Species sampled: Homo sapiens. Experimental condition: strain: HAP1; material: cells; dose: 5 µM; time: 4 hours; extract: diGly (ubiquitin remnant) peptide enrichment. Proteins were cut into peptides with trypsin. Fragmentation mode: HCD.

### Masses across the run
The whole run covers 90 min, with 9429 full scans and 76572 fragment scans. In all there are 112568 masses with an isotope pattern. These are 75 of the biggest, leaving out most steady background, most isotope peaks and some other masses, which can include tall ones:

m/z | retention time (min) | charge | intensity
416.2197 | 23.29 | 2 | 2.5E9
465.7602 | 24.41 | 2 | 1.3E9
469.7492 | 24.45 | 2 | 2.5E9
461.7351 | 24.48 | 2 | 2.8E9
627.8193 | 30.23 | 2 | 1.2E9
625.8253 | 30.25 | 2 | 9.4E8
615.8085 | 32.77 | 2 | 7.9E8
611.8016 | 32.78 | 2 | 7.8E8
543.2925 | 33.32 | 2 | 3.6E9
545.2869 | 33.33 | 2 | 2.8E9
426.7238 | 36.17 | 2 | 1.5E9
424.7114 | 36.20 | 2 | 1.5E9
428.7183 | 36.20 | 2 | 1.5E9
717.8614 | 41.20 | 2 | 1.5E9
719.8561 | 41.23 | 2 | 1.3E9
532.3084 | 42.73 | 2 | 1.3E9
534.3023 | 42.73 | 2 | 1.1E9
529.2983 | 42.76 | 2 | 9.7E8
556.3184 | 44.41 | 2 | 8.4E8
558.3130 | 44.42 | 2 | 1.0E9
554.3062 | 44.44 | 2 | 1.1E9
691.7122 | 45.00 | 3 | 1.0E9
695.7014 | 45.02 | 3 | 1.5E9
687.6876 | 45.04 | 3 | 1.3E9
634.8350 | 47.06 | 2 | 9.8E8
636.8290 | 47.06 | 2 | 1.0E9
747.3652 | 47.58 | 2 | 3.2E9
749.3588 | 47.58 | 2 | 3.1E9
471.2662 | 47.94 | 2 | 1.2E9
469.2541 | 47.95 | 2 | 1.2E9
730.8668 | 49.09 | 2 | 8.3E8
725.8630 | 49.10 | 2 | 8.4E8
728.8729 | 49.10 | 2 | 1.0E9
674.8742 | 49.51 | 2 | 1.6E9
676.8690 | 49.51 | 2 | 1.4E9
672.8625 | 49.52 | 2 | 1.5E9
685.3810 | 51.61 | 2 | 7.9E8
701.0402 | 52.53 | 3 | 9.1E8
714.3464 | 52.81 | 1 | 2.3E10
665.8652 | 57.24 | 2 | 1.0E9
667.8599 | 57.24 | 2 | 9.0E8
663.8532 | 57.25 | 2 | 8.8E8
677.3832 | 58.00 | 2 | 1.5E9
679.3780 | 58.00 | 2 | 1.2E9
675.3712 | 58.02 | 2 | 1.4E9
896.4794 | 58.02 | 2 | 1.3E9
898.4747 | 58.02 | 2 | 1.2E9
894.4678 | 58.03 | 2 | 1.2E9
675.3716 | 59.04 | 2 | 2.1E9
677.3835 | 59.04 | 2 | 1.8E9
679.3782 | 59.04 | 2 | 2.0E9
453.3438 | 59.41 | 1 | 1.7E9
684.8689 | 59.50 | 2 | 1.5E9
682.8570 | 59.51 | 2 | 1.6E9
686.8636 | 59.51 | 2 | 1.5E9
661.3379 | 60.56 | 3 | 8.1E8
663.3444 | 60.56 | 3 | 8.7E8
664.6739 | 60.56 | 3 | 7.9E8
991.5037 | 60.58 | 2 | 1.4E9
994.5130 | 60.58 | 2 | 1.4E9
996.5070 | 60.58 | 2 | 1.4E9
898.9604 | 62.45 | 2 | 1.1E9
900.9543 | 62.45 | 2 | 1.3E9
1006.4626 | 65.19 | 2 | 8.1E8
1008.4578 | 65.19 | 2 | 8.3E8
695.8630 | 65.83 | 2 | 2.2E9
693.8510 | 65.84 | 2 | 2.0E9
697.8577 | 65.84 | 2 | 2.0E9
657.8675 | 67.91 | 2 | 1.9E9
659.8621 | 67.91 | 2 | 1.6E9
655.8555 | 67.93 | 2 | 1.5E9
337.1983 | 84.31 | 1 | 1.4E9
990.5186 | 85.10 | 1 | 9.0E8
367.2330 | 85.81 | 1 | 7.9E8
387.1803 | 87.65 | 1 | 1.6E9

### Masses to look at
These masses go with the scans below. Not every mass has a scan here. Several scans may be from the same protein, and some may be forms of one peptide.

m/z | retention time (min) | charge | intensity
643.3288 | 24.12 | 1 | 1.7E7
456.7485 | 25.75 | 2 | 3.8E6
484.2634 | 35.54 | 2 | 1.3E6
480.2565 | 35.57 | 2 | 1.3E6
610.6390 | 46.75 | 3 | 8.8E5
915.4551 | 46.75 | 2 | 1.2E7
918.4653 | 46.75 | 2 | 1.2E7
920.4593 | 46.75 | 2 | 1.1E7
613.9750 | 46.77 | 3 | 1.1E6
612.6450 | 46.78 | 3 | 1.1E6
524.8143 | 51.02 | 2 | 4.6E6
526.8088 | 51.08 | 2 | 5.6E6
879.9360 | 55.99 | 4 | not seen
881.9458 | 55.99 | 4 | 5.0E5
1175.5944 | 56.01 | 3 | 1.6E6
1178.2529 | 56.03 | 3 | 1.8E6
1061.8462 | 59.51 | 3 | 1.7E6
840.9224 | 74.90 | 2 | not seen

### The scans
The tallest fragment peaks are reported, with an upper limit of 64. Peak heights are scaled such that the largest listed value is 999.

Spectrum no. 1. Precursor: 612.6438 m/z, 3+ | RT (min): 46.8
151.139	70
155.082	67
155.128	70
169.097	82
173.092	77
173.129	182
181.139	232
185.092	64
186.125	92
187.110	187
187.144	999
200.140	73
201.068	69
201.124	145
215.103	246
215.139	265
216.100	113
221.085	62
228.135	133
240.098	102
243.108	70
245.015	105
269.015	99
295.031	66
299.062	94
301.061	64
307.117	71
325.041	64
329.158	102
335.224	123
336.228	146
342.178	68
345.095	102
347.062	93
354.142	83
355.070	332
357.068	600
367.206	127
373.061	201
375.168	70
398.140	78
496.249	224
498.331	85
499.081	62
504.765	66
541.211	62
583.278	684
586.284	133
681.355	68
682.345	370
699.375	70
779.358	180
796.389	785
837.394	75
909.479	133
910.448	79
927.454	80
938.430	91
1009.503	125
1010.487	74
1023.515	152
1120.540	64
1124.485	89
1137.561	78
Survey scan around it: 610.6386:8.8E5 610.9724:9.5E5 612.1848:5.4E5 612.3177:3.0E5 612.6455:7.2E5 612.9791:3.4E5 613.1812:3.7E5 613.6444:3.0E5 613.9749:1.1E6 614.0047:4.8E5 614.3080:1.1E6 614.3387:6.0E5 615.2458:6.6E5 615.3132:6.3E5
Sequence: TIEQNINNLNVSEADR(+6), probability 99%
What each peak is: a2 (187.14) | y7 (796.39) | y5 (583.28) | y6 (682.35) | b2 (215.14) | y1 (181.14) | y4 (496.25) | y7-NH3 (779.36) | y9 (1023.52) | b5 (586.28) | int NI (228.14) | y8 (909.48) | y3 (367.21) | b8 (927.45) | y10 (1137.56) | int NI-CO (200.14) | b6 (699.38) | int QN (243.11) | b6-H2O (681.36) | int NIN (342.18) | y10-NH3 (1120.54)

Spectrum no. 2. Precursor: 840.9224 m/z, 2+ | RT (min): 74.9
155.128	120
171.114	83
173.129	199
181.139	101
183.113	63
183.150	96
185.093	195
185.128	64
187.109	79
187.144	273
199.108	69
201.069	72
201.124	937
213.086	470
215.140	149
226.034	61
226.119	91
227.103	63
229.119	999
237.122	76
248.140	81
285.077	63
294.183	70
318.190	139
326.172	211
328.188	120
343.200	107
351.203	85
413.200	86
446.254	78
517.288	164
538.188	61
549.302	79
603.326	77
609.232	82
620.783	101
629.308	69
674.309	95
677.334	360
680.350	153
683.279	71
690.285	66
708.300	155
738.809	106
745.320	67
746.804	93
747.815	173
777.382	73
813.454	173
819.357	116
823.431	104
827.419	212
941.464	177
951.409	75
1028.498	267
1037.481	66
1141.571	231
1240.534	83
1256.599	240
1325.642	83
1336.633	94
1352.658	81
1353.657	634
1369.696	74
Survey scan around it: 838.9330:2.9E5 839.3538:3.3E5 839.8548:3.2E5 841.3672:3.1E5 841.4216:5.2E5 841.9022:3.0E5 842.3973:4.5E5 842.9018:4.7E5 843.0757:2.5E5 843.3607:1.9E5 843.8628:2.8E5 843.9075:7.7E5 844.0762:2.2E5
Sequence: DLVPDLSNFYAQYK(+8), probability 99%
What each peak is: b2 (229.12) | a2 (201.12) | y11 (1353.66) | int PD (213.09) | y11 2+ (677.33) | y8 (1028.50) | y10 (1256.60) | y9 (1141.57) | y6 (827.42) | int PDL (326.17) | int PD-CO (185.09) | y7 (941.46) | y4 (517.29) | y5 (680.35) | y2 (318.19) | b3 (328.19) | y1 (155.13) | y11-NH3 (1336.63) | y3 (446.25)

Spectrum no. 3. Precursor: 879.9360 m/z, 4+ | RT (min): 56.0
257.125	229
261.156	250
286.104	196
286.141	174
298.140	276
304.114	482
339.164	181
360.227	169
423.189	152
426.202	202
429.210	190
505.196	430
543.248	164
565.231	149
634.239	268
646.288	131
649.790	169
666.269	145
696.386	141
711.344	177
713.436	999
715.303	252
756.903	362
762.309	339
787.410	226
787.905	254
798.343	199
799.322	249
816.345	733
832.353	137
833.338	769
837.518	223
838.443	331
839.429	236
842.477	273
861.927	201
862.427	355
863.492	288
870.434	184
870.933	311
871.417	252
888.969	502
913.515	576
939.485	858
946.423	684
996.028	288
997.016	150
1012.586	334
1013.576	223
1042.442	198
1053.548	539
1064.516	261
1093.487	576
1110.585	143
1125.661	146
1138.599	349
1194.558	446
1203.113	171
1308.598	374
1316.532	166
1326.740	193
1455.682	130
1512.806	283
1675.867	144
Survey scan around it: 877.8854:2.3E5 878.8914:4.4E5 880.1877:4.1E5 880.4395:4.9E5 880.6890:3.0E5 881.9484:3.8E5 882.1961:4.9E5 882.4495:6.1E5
Sequence: TAQQNGDTPEAQGLDITTYGESNLVAEPQKVNK, probability 99%
What each peak is: y6 (713.44) | y17 2+ (939.49) | b8 (816.35) | y8 (913.52) | y19 2+ (1053.55) | y16 2+ (888.97) | y14 2+ (756.90) | y21 2+ (1138.60) | y9 (1012.59) | y15 2+ (838.44) | y18 2+ (996.03) | y14 (1512.81) | int PEA (298.14) | y7 (842.48) | b7 (715.30) | y2 (261.16) | b8-NH3 (799.32) | int QQ (257.13) | int PEAQ (426.20) | b8-H2O (798.34) | b10 (1042.44) | y12 (1326.74) | b4 (429.21) | int GLD (286.14) | y3 (360.23) | b5 (543.25) | int TTYG (423.19) | y10 (1125.66) | y15 (1675.87)

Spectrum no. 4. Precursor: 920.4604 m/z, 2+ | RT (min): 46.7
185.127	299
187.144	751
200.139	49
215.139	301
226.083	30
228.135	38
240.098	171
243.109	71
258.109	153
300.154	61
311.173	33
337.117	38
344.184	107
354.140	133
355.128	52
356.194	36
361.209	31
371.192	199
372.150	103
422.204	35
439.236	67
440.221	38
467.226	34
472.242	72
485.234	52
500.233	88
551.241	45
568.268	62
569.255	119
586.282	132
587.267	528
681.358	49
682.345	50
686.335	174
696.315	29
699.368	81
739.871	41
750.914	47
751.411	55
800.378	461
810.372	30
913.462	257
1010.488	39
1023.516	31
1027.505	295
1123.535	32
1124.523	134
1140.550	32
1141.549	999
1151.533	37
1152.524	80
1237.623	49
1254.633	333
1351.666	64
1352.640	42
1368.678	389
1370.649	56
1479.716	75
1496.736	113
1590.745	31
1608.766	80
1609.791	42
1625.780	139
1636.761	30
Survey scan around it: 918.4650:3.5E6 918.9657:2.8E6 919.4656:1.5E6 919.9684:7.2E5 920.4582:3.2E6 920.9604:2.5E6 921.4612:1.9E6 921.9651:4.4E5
Relative to scan 1, this peptide measures about 4.00 Da heavier. The peaks in common include scan 1's b2, b5 and b6. Shifted by that mass: scan 1's y4 to 500.23, y5 to 587.27, y6 to 686.34, y7 to 800.38, y8 to 913.46.
Sequence: TIEQNINNLNVSEADR(+10), probability 99%
What each peak is: y10 (1141.55) | a2 (187.14) | y5 (587.27) | y7 (800.38) | y12 (1368.68) | y11 (1254.63) | b2 (215.14) | y1 (185.13) | y9 (1027.51) | y8 (913.46) | y3 (371.19) | y6 (686.34) | int EQ-H2O (240.10) | int EQ (258.11) | y14 (1625.78) | y10-NH3 (1124.52) | int EQN-H2O (354.14) | b5 (586.28) | b5-NH3 (569.26) | y13 (1496.74) | b3 (344.18) | int EQN (372.15) | y4 (500.23) | b6 (699.37) | y13-NH3 (1479.72) | b4 (472.24) | int QN (243.11) | b5-H2O (568.27) | y2 (300.15) | int IEQN (485.23) | b6-NH3 (682.35) | int NI-CO (200.14) | b6-H2O (681.36) | y13-H2O 2+ (739.87) | y9-NH3 (1010.49) | int NI (228.14) | int QNI (356.19) | y10-H2O (1123.54) | b9-NH3 (1023.52)

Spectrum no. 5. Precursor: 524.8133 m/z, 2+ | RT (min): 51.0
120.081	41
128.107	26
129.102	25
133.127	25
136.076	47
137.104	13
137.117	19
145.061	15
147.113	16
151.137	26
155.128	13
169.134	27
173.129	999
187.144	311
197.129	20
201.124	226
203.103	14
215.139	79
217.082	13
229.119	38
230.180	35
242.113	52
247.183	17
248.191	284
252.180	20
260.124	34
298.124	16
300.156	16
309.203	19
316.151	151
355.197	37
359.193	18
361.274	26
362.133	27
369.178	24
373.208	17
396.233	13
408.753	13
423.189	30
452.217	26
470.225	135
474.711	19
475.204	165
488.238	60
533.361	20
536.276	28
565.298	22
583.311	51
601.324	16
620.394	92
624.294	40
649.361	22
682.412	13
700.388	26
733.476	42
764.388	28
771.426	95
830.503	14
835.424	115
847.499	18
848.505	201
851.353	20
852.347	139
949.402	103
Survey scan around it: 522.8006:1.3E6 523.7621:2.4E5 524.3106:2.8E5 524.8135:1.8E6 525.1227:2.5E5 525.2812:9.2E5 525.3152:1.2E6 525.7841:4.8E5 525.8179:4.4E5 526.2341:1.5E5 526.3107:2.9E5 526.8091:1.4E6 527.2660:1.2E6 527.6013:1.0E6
Sequence: SIDISATIPK(+4), probability 99%
What each peak is: a2 (173.13) | int TI-CO (187.14) | y2 (248.19) | b2 (201.12) | y8 (848.51) | b3 (316.15) | y6 (620.39) | int TI (215.14) | int SAT-H2O (242.11) | y7 (733.48) | int ID (229.12) | y2-H2O (230.18) | int SAT (260.12) | y3 (361.27) | y1 (151.14) | y1-H2O (133.13) | int TI-H2O (197.13) | y5 (533.36) | int ISAT (373.21) | y8-H2O (830.50)

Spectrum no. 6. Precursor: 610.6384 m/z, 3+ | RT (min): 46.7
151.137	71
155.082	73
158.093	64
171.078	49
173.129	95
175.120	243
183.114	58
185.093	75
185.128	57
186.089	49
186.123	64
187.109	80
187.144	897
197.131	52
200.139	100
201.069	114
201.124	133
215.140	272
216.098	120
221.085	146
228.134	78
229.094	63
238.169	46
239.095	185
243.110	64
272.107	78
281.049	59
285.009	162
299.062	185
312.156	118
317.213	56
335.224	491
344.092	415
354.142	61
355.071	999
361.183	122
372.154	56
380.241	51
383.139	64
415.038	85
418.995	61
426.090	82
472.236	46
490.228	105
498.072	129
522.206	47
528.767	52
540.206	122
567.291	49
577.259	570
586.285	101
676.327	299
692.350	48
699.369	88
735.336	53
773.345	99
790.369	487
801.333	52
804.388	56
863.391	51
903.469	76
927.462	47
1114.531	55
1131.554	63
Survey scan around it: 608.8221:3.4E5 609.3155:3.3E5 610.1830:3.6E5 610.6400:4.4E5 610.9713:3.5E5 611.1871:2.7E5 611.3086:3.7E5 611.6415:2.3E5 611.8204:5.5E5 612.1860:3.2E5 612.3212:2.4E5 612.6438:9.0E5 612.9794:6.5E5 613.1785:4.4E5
Relative to scan 1, the neutral mass is about 6.02 Da lighter. The peaks in common include scan 1's b2, b5, b6 and b8. Shifted by that mass: scan 1's y1 to 175.12, y3 to 361.18, y4 to 490.23, y5 to 577.26, y6 to 676.33.
Sequence: TIEQNINNLNVSEADR, probability 99%
What each peak is: a2 (187.14) | y5 (577.26) | y7 (790.37) | y6 (676.33) | b2 (215.14) | y1 (175.12) | y3 (361.18) | y4 (490.23) | b5 (586.29) | int NI-CO (200.14) | y7-NH3 (773.35) | b6 (699.37) | int VS (187.11) | int NI (228.13) | y8 (903.47) | int QN (243.11) | y1-NH3 (158.09) | y10 (1131.55) | int NN (229.09) | int EQN-H2O (354.14) | int EQN (372.15) | y10-NH3 (1114.53) | b2-H2O (197.13) | b8 (927.46) | b4 (472.24)

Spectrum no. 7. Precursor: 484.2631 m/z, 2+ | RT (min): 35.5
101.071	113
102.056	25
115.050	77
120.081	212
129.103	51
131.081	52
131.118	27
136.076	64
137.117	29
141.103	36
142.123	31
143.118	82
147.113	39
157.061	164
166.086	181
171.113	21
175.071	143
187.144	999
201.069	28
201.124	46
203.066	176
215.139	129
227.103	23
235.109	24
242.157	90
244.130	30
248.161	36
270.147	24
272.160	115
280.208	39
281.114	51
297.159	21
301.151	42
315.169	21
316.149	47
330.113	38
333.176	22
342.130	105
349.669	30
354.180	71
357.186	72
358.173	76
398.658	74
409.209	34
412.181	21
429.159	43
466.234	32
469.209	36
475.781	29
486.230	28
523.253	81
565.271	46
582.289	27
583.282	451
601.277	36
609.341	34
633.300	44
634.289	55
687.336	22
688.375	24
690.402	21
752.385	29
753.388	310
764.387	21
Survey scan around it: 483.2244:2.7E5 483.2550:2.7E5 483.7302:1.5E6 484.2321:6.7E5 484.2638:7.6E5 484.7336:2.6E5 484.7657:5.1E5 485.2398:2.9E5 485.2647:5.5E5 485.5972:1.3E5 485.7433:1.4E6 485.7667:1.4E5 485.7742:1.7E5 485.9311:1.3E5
Sequence: TIGLPEDSK(+8), probability 99%
What each peak is: a2 (187.14) | y5 (583.28) | y7 (753.39) | int DS (203.07) | int DS-CO (175.07) | b2 (215.14) | b3 (272.16) | int PED (342.13) | y2 (242.16) | int IG-CO (143.12) | y3 (357.19) | y5-H2O (565.27) | int PEDS (429.16) | y1-H2O (137.12) | y4 (486.23) | E immonium (102.06) | int PE (227.10) | int IG (171.11)

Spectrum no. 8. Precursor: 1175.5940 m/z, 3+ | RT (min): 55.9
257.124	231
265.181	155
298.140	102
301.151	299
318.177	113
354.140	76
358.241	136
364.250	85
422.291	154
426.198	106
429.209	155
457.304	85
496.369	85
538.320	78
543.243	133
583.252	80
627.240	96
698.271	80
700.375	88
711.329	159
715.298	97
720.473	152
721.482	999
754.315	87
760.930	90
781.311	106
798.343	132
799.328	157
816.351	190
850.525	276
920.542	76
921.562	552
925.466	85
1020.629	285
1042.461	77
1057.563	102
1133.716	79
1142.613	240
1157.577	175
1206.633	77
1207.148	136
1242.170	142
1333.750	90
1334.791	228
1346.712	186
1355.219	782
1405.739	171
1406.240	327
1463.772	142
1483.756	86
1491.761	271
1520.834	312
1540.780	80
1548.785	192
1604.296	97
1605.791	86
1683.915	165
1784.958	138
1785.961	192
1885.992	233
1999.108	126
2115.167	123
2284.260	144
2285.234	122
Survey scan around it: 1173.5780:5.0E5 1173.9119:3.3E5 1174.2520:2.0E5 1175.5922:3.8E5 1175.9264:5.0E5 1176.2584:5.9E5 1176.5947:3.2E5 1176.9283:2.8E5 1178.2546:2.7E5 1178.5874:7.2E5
Against scan 3, the neutral mass is about 8.05 Da heavier. Shared peaks include that scan's b4, b7 and b8. Moved by the same mass: scan 3's y6 to 721.48, y7 to 850.53, y8 to 921.56, y9 to 1020.63, y10 to 1133.72.
Sequence: TAQQNGDTPEAQGLDITTYGESNLVAEPQK(+4)VNK(+4), probability 99%
What each peak is: y6 (721.48) | y25 2+ (1355.22) | y8 (921.56) | y26 2+ iso1 (1406.24) | y14 (1520.83) | b3 (301.15) | y9 (1020.63) | y7 (850.53) | y28 2+ (1491.76) | y21 2+ (1142.61) | y17 (1885.99) | int QQ (257.12) | y12 (1334.79) | y16 iso1 (1785.96) | y29 2+ (1548.79) | b8 (816.35) | y25-NH3 2+ (1346.71) | y26 2+ (1405.74) | y15 (1683.92) | b8-NH3 (799.33) | y2 (265.18) | b4 (429.21) | y21 (2284.26) | y23 2+ (1242.17) | y16 (1784.96) | int PQK(+4) (358.24) | b8-H2O (798.34) | y18 (1999.11) | int PEAQ (426.20) | y19 2+ (1057.56) | int PEA (298.14) | b7 (715.30) | y30-NH3 2+ (1604.30) | y14 2+ (760.93) | int PQK(+4)V (457.30) | y3 (364.25) | y4 (496.37) | b7-NH3 (698.27) | b6-NH3 (583.25) | y10 (1133.72) | y22 2+ (1206.63)

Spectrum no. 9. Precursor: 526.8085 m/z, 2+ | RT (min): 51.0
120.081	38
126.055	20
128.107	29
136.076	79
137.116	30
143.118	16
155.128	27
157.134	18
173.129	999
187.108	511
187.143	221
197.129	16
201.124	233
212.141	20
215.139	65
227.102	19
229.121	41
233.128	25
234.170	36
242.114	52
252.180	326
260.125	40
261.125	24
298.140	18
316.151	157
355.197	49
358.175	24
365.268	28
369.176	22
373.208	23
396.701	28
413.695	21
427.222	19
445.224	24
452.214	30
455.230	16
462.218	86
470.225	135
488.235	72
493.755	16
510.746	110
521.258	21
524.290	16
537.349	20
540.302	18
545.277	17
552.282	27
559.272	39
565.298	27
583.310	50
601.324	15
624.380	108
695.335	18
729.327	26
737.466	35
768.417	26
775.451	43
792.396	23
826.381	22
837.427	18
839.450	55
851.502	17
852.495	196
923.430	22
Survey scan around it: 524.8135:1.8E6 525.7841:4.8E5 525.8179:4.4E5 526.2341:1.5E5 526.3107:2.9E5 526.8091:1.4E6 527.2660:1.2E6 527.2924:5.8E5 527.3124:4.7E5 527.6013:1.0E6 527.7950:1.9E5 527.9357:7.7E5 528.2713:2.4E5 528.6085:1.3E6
Against scan 5, this peptide measures about 3.99 Da heavier. The peaks in common include that scan's b2 and b3. Shifted by that mass: scan 5's y1 to 155.13, y2 to 252.18, y3 to 365.27, y5 to 537.35, y6 to 624.38.
Sequence: SIDISATIPK(+8), probability 99%
What each peak is: a2 (173.13) | y2 (252.18) | b2 (201.12) | int TI-CO (187.14) | y8 (852.50) | b3 (316.15) | y6 (624.38) | int TI (215.14) | int SAT-H2O (242.11) | int SAT (260.13) | y2-H2O (234.17) | y7 (737.47) | y1-H2O (137.12) | y3 (365.27) | y1 (155.13) | int ISAT (373.21) | y5 (537.35) | b3-H2O (298.14) | int TI-H2O (197.13)

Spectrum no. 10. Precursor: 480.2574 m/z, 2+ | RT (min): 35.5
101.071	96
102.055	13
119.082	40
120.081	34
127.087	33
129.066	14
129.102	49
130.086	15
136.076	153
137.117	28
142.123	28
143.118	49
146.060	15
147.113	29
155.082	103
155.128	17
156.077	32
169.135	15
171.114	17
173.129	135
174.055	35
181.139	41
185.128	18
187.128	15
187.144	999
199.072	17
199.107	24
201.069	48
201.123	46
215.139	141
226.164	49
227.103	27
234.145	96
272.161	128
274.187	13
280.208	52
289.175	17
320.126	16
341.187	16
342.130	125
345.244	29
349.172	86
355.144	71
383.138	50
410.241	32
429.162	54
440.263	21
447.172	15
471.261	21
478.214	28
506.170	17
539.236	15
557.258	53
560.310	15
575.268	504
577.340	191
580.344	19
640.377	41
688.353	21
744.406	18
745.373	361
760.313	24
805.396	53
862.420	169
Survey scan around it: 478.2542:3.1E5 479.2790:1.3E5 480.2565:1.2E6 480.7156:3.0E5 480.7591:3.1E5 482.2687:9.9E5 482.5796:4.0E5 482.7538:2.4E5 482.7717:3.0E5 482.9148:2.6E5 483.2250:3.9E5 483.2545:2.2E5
Compared with scan 7, the neutral mass is about 8.01 Da lighter. The peaks in common include that scan's b2 and b3. Moved by the same mass: that scan's y2 to 234.15, y3 to 349.17, y4 to 478.21, y5 to 575.27, y7 to 745.37.
Sequence: TIGLPEDSK, probability 99%
What each peak is: a2 (187.14) | y5 (575.27) | y7 (745.37) | b2 (215.14) | b3 (272.16) | int PED (342.13) | y2 (234.15) | y3 (349.17) | int PEDS (429.16) | y5-H2O (557.26) | int IG-CO (143.12) | y1-H2O (129.10) | y1 (147.11) | y4 (478.21) | int PE (227.10) | int PE-CO (199.11) | y6 (688.35) | int IG (171.11) | y1-NH3 (130.09) | E immonium (102.06)

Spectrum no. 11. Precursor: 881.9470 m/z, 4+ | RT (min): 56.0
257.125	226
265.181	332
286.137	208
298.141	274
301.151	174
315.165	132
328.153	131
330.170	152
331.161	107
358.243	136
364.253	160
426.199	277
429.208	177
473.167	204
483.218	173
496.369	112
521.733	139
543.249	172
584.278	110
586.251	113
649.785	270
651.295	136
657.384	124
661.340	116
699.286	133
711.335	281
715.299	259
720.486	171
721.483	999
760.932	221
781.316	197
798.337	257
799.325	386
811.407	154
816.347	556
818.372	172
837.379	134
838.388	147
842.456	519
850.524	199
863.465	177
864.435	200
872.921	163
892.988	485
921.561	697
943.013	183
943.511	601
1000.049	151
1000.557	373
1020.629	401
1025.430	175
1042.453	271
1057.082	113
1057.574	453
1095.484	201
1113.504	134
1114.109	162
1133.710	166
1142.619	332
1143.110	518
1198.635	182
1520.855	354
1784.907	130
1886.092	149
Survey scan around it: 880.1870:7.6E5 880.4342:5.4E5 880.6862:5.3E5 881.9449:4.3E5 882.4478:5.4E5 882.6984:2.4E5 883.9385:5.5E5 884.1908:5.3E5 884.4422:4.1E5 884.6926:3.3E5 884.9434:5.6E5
Same neutral mass as scan 8, in a different charge state and at about the same time. Recurring here: scan 8's y7, y8, y9, y10, y14, y14 2+, y19 2+ and y21 2+.
Sequence: TAQQNGDTPEAQGLDITTYGESNLVAEPQK(+4)VNK(+4), probability 99%
What each peak is: y6 (721.48) | y8 (921.56) | y17 2+ (943.51) | b8 (816.35) | y15 2+ (842.46) | y16 2+ (892.99) | y19 2+ (1057.57) | y9 (1020.63) | b8-NH3 (799.33) | y14 (1520.86) | y2 (265.18) | y21 2+ (1142.62) | int PEAQ (426.20) | int PEA (298.14) | b10 (1042.45) | b7 (715.30) | b8-H2O (798.34) | int QQ (257.13) | y14 2+ (760.93) | int GLD (286.14) | b11-H2O (1095.48) | y7 (850.52) | b4 (429.21) | b10-NH3 (1025.43) | b3 (301.15) | int PEAQG (483.22) | b5 (543.25) | y10 (1133.71) | y20 2+ (1114.11) | y3 (364.25) | y18 2+ (1000.05) | int SNL (315.17) | int TPE (328.15) | y4 (496.37)

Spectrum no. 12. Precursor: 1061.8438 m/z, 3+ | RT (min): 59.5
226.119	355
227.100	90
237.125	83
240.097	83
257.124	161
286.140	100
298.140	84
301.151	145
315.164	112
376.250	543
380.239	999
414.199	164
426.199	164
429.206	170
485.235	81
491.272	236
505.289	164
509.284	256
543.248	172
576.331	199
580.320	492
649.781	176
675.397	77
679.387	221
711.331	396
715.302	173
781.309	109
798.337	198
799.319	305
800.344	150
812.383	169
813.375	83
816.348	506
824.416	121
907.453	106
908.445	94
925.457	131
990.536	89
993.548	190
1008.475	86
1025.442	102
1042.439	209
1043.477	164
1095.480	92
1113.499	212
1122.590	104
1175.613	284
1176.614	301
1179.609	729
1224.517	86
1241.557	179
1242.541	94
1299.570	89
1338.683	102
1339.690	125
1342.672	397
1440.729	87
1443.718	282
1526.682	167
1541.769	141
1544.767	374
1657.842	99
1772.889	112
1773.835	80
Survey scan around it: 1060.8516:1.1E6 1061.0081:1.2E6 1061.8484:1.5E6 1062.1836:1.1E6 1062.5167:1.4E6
Relative to scan 3, this peptide measures about 333.21 Da lighter. Shared peaks include scan 3's b4, b5, b7, b8 and b10. Shifted by that mass: that scan's y6 to 380.24 (y3 here), y7 to 509.28 (y4 here), y8 to 580.32 (y5 here), y9 to 679.39 (y6 here), y12 to 993.55 (y9 here).
Sequence: TAQQNGDTPEAQGLDITTYGESNLVAEPQK(+8), probability 99%
What each peak is: y3 (380.24) | y11 (1179.61) | b8 (816.35) | y5 (580.32) | y12 (1342.67) | y14 (1544.77) | int PQ (226.12) | b8-NH3 (799.32) | y13 (1443.72) | y4 (509.28) | y4-H2O (491.27) | y6 (679.39) | b11 (1113.50) | b10 (1042.44) | b8-H2O (798.34) | y9 (993.55) | b12 (1241.56) | b7 (715.30) | b5 (543.25) | b4 (429.21) | b15 (1526.68) | int PEAQ (426.20) | int QGLD (414.20) | int QQ (257.12) | b3 (301.15) | int SNL (315.16) | y16 (1772.89) | y10 (1122.59) | int GLD (286.14) | y15 (1657.84) | b11-H2O (1095.48) | b12-NH3 (1224.52) | int PEA (298.14)

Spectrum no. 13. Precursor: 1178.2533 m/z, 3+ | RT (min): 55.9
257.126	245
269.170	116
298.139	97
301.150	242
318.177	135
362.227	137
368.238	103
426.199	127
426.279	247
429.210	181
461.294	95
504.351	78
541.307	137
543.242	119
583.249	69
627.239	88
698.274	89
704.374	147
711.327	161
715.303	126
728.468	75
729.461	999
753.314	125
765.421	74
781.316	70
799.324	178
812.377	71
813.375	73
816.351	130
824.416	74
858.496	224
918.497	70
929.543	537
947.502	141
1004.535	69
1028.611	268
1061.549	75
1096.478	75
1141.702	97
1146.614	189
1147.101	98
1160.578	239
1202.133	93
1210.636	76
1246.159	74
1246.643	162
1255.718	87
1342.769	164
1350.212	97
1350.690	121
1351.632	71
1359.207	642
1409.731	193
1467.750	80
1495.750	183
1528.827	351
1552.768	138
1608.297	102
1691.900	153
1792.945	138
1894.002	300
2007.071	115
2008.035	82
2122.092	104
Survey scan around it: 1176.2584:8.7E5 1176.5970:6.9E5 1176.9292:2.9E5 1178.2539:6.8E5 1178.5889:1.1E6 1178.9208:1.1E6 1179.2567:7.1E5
Against scan 3, this peptide measures about 16.02 Da heavier. Shared peaks include that scan's b4, b7 and b8. Shifted by that mass: that scan's y6 to 729.46, y7 to 858.50, y8 to 929.54, y9 to 1028.61, y10 to 1141.70.
Sequence: TAQQNGDTPEAQGLDITTYGESNLVAEPQK(+8)VNK(+8), probability 99%
What each peak is: y6 (729.46) | y25 2+ (1359.21) | y8 (929.54) | y14 (1528.83) | y17 (1894.00) | y9 (1028.61) | int QQ (257.13) | b3 (301.15) | y7 (858.50) | y26 2+ (1409.73) | y21 2+ (1146.61) | y28 2+ (1495.75) | b4 (429.21) | b8-NH3 (799.32) | y12 (1342.77) | y15 (1691.90) | y17 2+ (947.50) | y29 2+ (1552.77) | y16 (1792.95) | int PQK(+8) (362.23) | b8 (816.35) | int PEAQ (426.20) | b7 (715.30) | y25-NH3 2+ (1350.69) | y2 (269.17) | y18 (2007.07) | y19 (2122.09) | y3 (368.24) | y30-NH3 2+ (1608.30) | y25-H2O 2+ (1350.21) | y10 (1141.70) | int PEA (298.14) | int PQK(+8)V (461.29) | y22-NH3 2+ (1202.13) | b7-NH3 (698.27) | y11 (1255.72) | y4 (504.35) | y22 2+ (1210.64) | y19 2+ (1061.55) | y23 2+ (1246.16) | b6-NH3 (583.25)

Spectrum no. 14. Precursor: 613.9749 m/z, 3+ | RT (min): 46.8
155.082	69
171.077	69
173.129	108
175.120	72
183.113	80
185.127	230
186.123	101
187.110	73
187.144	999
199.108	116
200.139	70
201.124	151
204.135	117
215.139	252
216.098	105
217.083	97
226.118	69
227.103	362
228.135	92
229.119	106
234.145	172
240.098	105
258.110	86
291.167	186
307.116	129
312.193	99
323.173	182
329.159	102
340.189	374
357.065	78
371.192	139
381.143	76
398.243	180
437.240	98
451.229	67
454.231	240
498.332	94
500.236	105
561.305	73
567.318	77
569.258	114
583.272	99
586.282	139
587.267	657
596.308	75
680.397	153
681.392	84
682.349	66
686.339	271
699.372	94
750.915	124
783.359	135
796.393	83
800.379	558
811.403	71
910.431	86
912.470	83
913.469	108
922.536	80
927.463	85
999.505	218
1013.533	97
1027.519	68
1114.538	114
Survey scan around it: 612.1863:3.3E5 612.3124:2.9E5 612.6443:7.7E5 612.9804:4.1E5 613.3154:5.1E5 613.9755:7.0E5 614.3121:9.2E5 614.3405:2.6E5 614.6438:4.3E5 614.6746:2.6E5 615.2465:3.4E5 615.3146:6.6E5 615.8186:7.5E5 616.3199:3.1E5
The same neutral mass as scan 4, at another charge and at about the same time. The peaks in common include scan 4's y1, y3, y4, y5, y6, y7, y8 and y9.
Sequence: TIEQNINNLNVSEADR(+10), probability 99%
What each peak is: a2 (187.14) | y5 (587.27) | y7 (800.38) | y6 (686.34) | b2 (215.14) | b4-H2O (454.23) | y1 (185.13) | b5 (586.28) | y3 (371.19) | y7-NH3 (783.36) | b5-NH3 (569.26) | y8 (913.47) | int EQ-H2O (240.10) | y4 (500.24) | int SE (217.08) | b6 (699.37) | int NI (228.14) | b8-NH3 (910.43) | int EQ (258.11) | b8 (927.46) | b7-NH3 (796.39) | int VS (187.11) | int NI-CO (200.14) | y9 (1027.52) | b6-NH3 (682.35)

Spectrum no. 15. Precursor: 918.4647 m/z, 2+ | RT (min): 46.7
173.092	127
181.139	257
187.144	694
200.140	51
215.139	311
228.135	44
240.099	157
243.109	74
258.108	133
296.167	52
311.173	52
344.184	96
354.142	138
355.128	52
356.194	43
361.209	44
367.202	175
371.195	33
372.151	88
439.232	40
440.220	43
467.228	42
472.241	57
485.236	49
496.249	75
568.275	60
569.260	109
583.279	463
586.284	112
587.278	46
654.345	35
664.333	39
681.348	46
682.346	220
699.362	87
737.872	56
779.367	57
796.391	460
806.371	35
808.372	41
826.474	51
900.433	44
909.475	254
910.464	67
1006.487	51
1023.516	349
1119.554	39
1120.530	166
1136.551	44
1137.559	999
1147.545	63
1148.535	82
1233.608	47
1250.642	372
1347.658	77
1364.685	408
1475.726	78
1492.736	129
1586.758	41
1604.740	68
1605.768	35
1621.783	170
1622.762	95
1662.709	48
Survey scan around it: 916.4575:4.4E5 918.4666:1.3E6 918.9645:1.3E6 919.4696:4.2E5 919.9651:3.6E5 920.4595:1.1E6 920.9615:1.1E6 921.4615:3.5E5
The same neutral mass as scan 1, in a different charge state and at about the same time. The peaks in common include that scan's y3, y4, y5, y6, y7, y8, y9 and y10.
Sequence: TIEQNINNLNVSEADR(+6), probability 99%
What each peak is: y10 (1137.56) | a2 (187.14) | y5 (583.28) | y7 (796.39) | y12 (1364.69) | y11 (1250.64) | y9 (1023.52) | b2 (215.14) | y1 (181.14) | y8 (909.48) | y6 (682.35) | y3 (367.20) | y14 (1621.78) | y10-NH3 (1120.53) | int EQ-H2O (240.10) | int EQN-H2O (354.14) | int EQ (258.11) | y13 (1492.74) | b5 (586.28) | b5-NH3 (569.26) | b3 (344.18) | int EQN (372.15) | b6 (699.36) | y13-NH3 (1475.73) | y12-NH3 (1347.66) | y4 (496.25) | int QN (243.11) | b5-H2O (568.28) | y7-NH3 (779.37) | b4 (472.24) | y13-H2O 2+ (737.87) | y2 (296.17) | int NI-CO (200.14) | y9-NH3 (1006.49) | int IEQN (485.24) | y11-NH3 (1233.61) | int NI (228.14) | int QNI (356.19) | y6-H2O (664.33) | y10-H2O (1119.55) | int IEQ (371.20)

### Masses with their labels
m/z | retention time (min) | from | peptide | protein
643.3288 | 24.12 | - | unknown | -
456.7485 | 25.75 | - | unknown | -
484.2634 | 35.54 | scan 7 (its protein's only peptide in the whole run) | TIGLPEDSK(+8) | JRK (rests on one peptide)
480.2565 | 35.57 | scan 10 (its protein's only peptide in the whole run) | TIGLPEDSK | JRK (rests on one peptide)
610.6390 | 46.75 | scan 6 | TIEQNINNLNVSEADR | NCAPH
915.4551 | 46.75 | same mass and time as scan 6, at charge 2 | TIEQNINNLNVSEADR | NCAPH
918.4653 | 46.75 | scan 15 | TIEQNINNLNVSEADR(+6) | NCAPH
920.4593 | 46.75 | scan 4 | TIEQNINNLNVSEADR(+10) | NCAPH
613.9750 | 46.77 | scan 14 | TIEQNINNLNVSEADR(+10) | NCAPH
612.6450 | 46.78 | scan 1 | TIEQNINNLNVSEADR(+6) | NCAPH
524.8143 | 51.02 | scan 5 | SIDISATIPK(+4) | NCAPH
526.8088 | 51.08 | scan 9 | SIDISATIPK(+8) | NCAPH
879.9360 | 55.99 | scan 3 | TAQQNGDTPEAQGLDITTYGESNLVAEPQKVNK | NCAPH
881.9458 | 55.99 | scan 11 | TAQQNGDTPEAQGLDITTYGESNLVAEPQK(+4)VNK(+4) | NCAPH
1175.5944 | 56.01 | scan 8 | TAQQNGDTPEAQGLDITTYGESNLVAEPQK(+4)VNK(+4) | NCAPH
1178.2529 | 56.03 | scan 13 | TAQQNGDTPEAQGLDITTYGESNLVAEPQK(+8)VNK(+8) | NCAPH
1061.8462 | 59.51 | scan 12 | TAQQNGDTPEAQGLDITTYGESNLVAEPQK(+8) | NCAPH
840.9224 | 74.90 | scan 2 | DLVPDLSNFYAQYK(+8) | SDHB

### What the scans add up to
- Scans 1, 3, 4, 5, 6, 8, 9, 11, 12, 13, 14 and 15: 4 peptides of Condensin complex subunit 2 (NCAPH, Q15003). These scans cover residues 92-101, 222-237 and 598-630 of its 741 residues.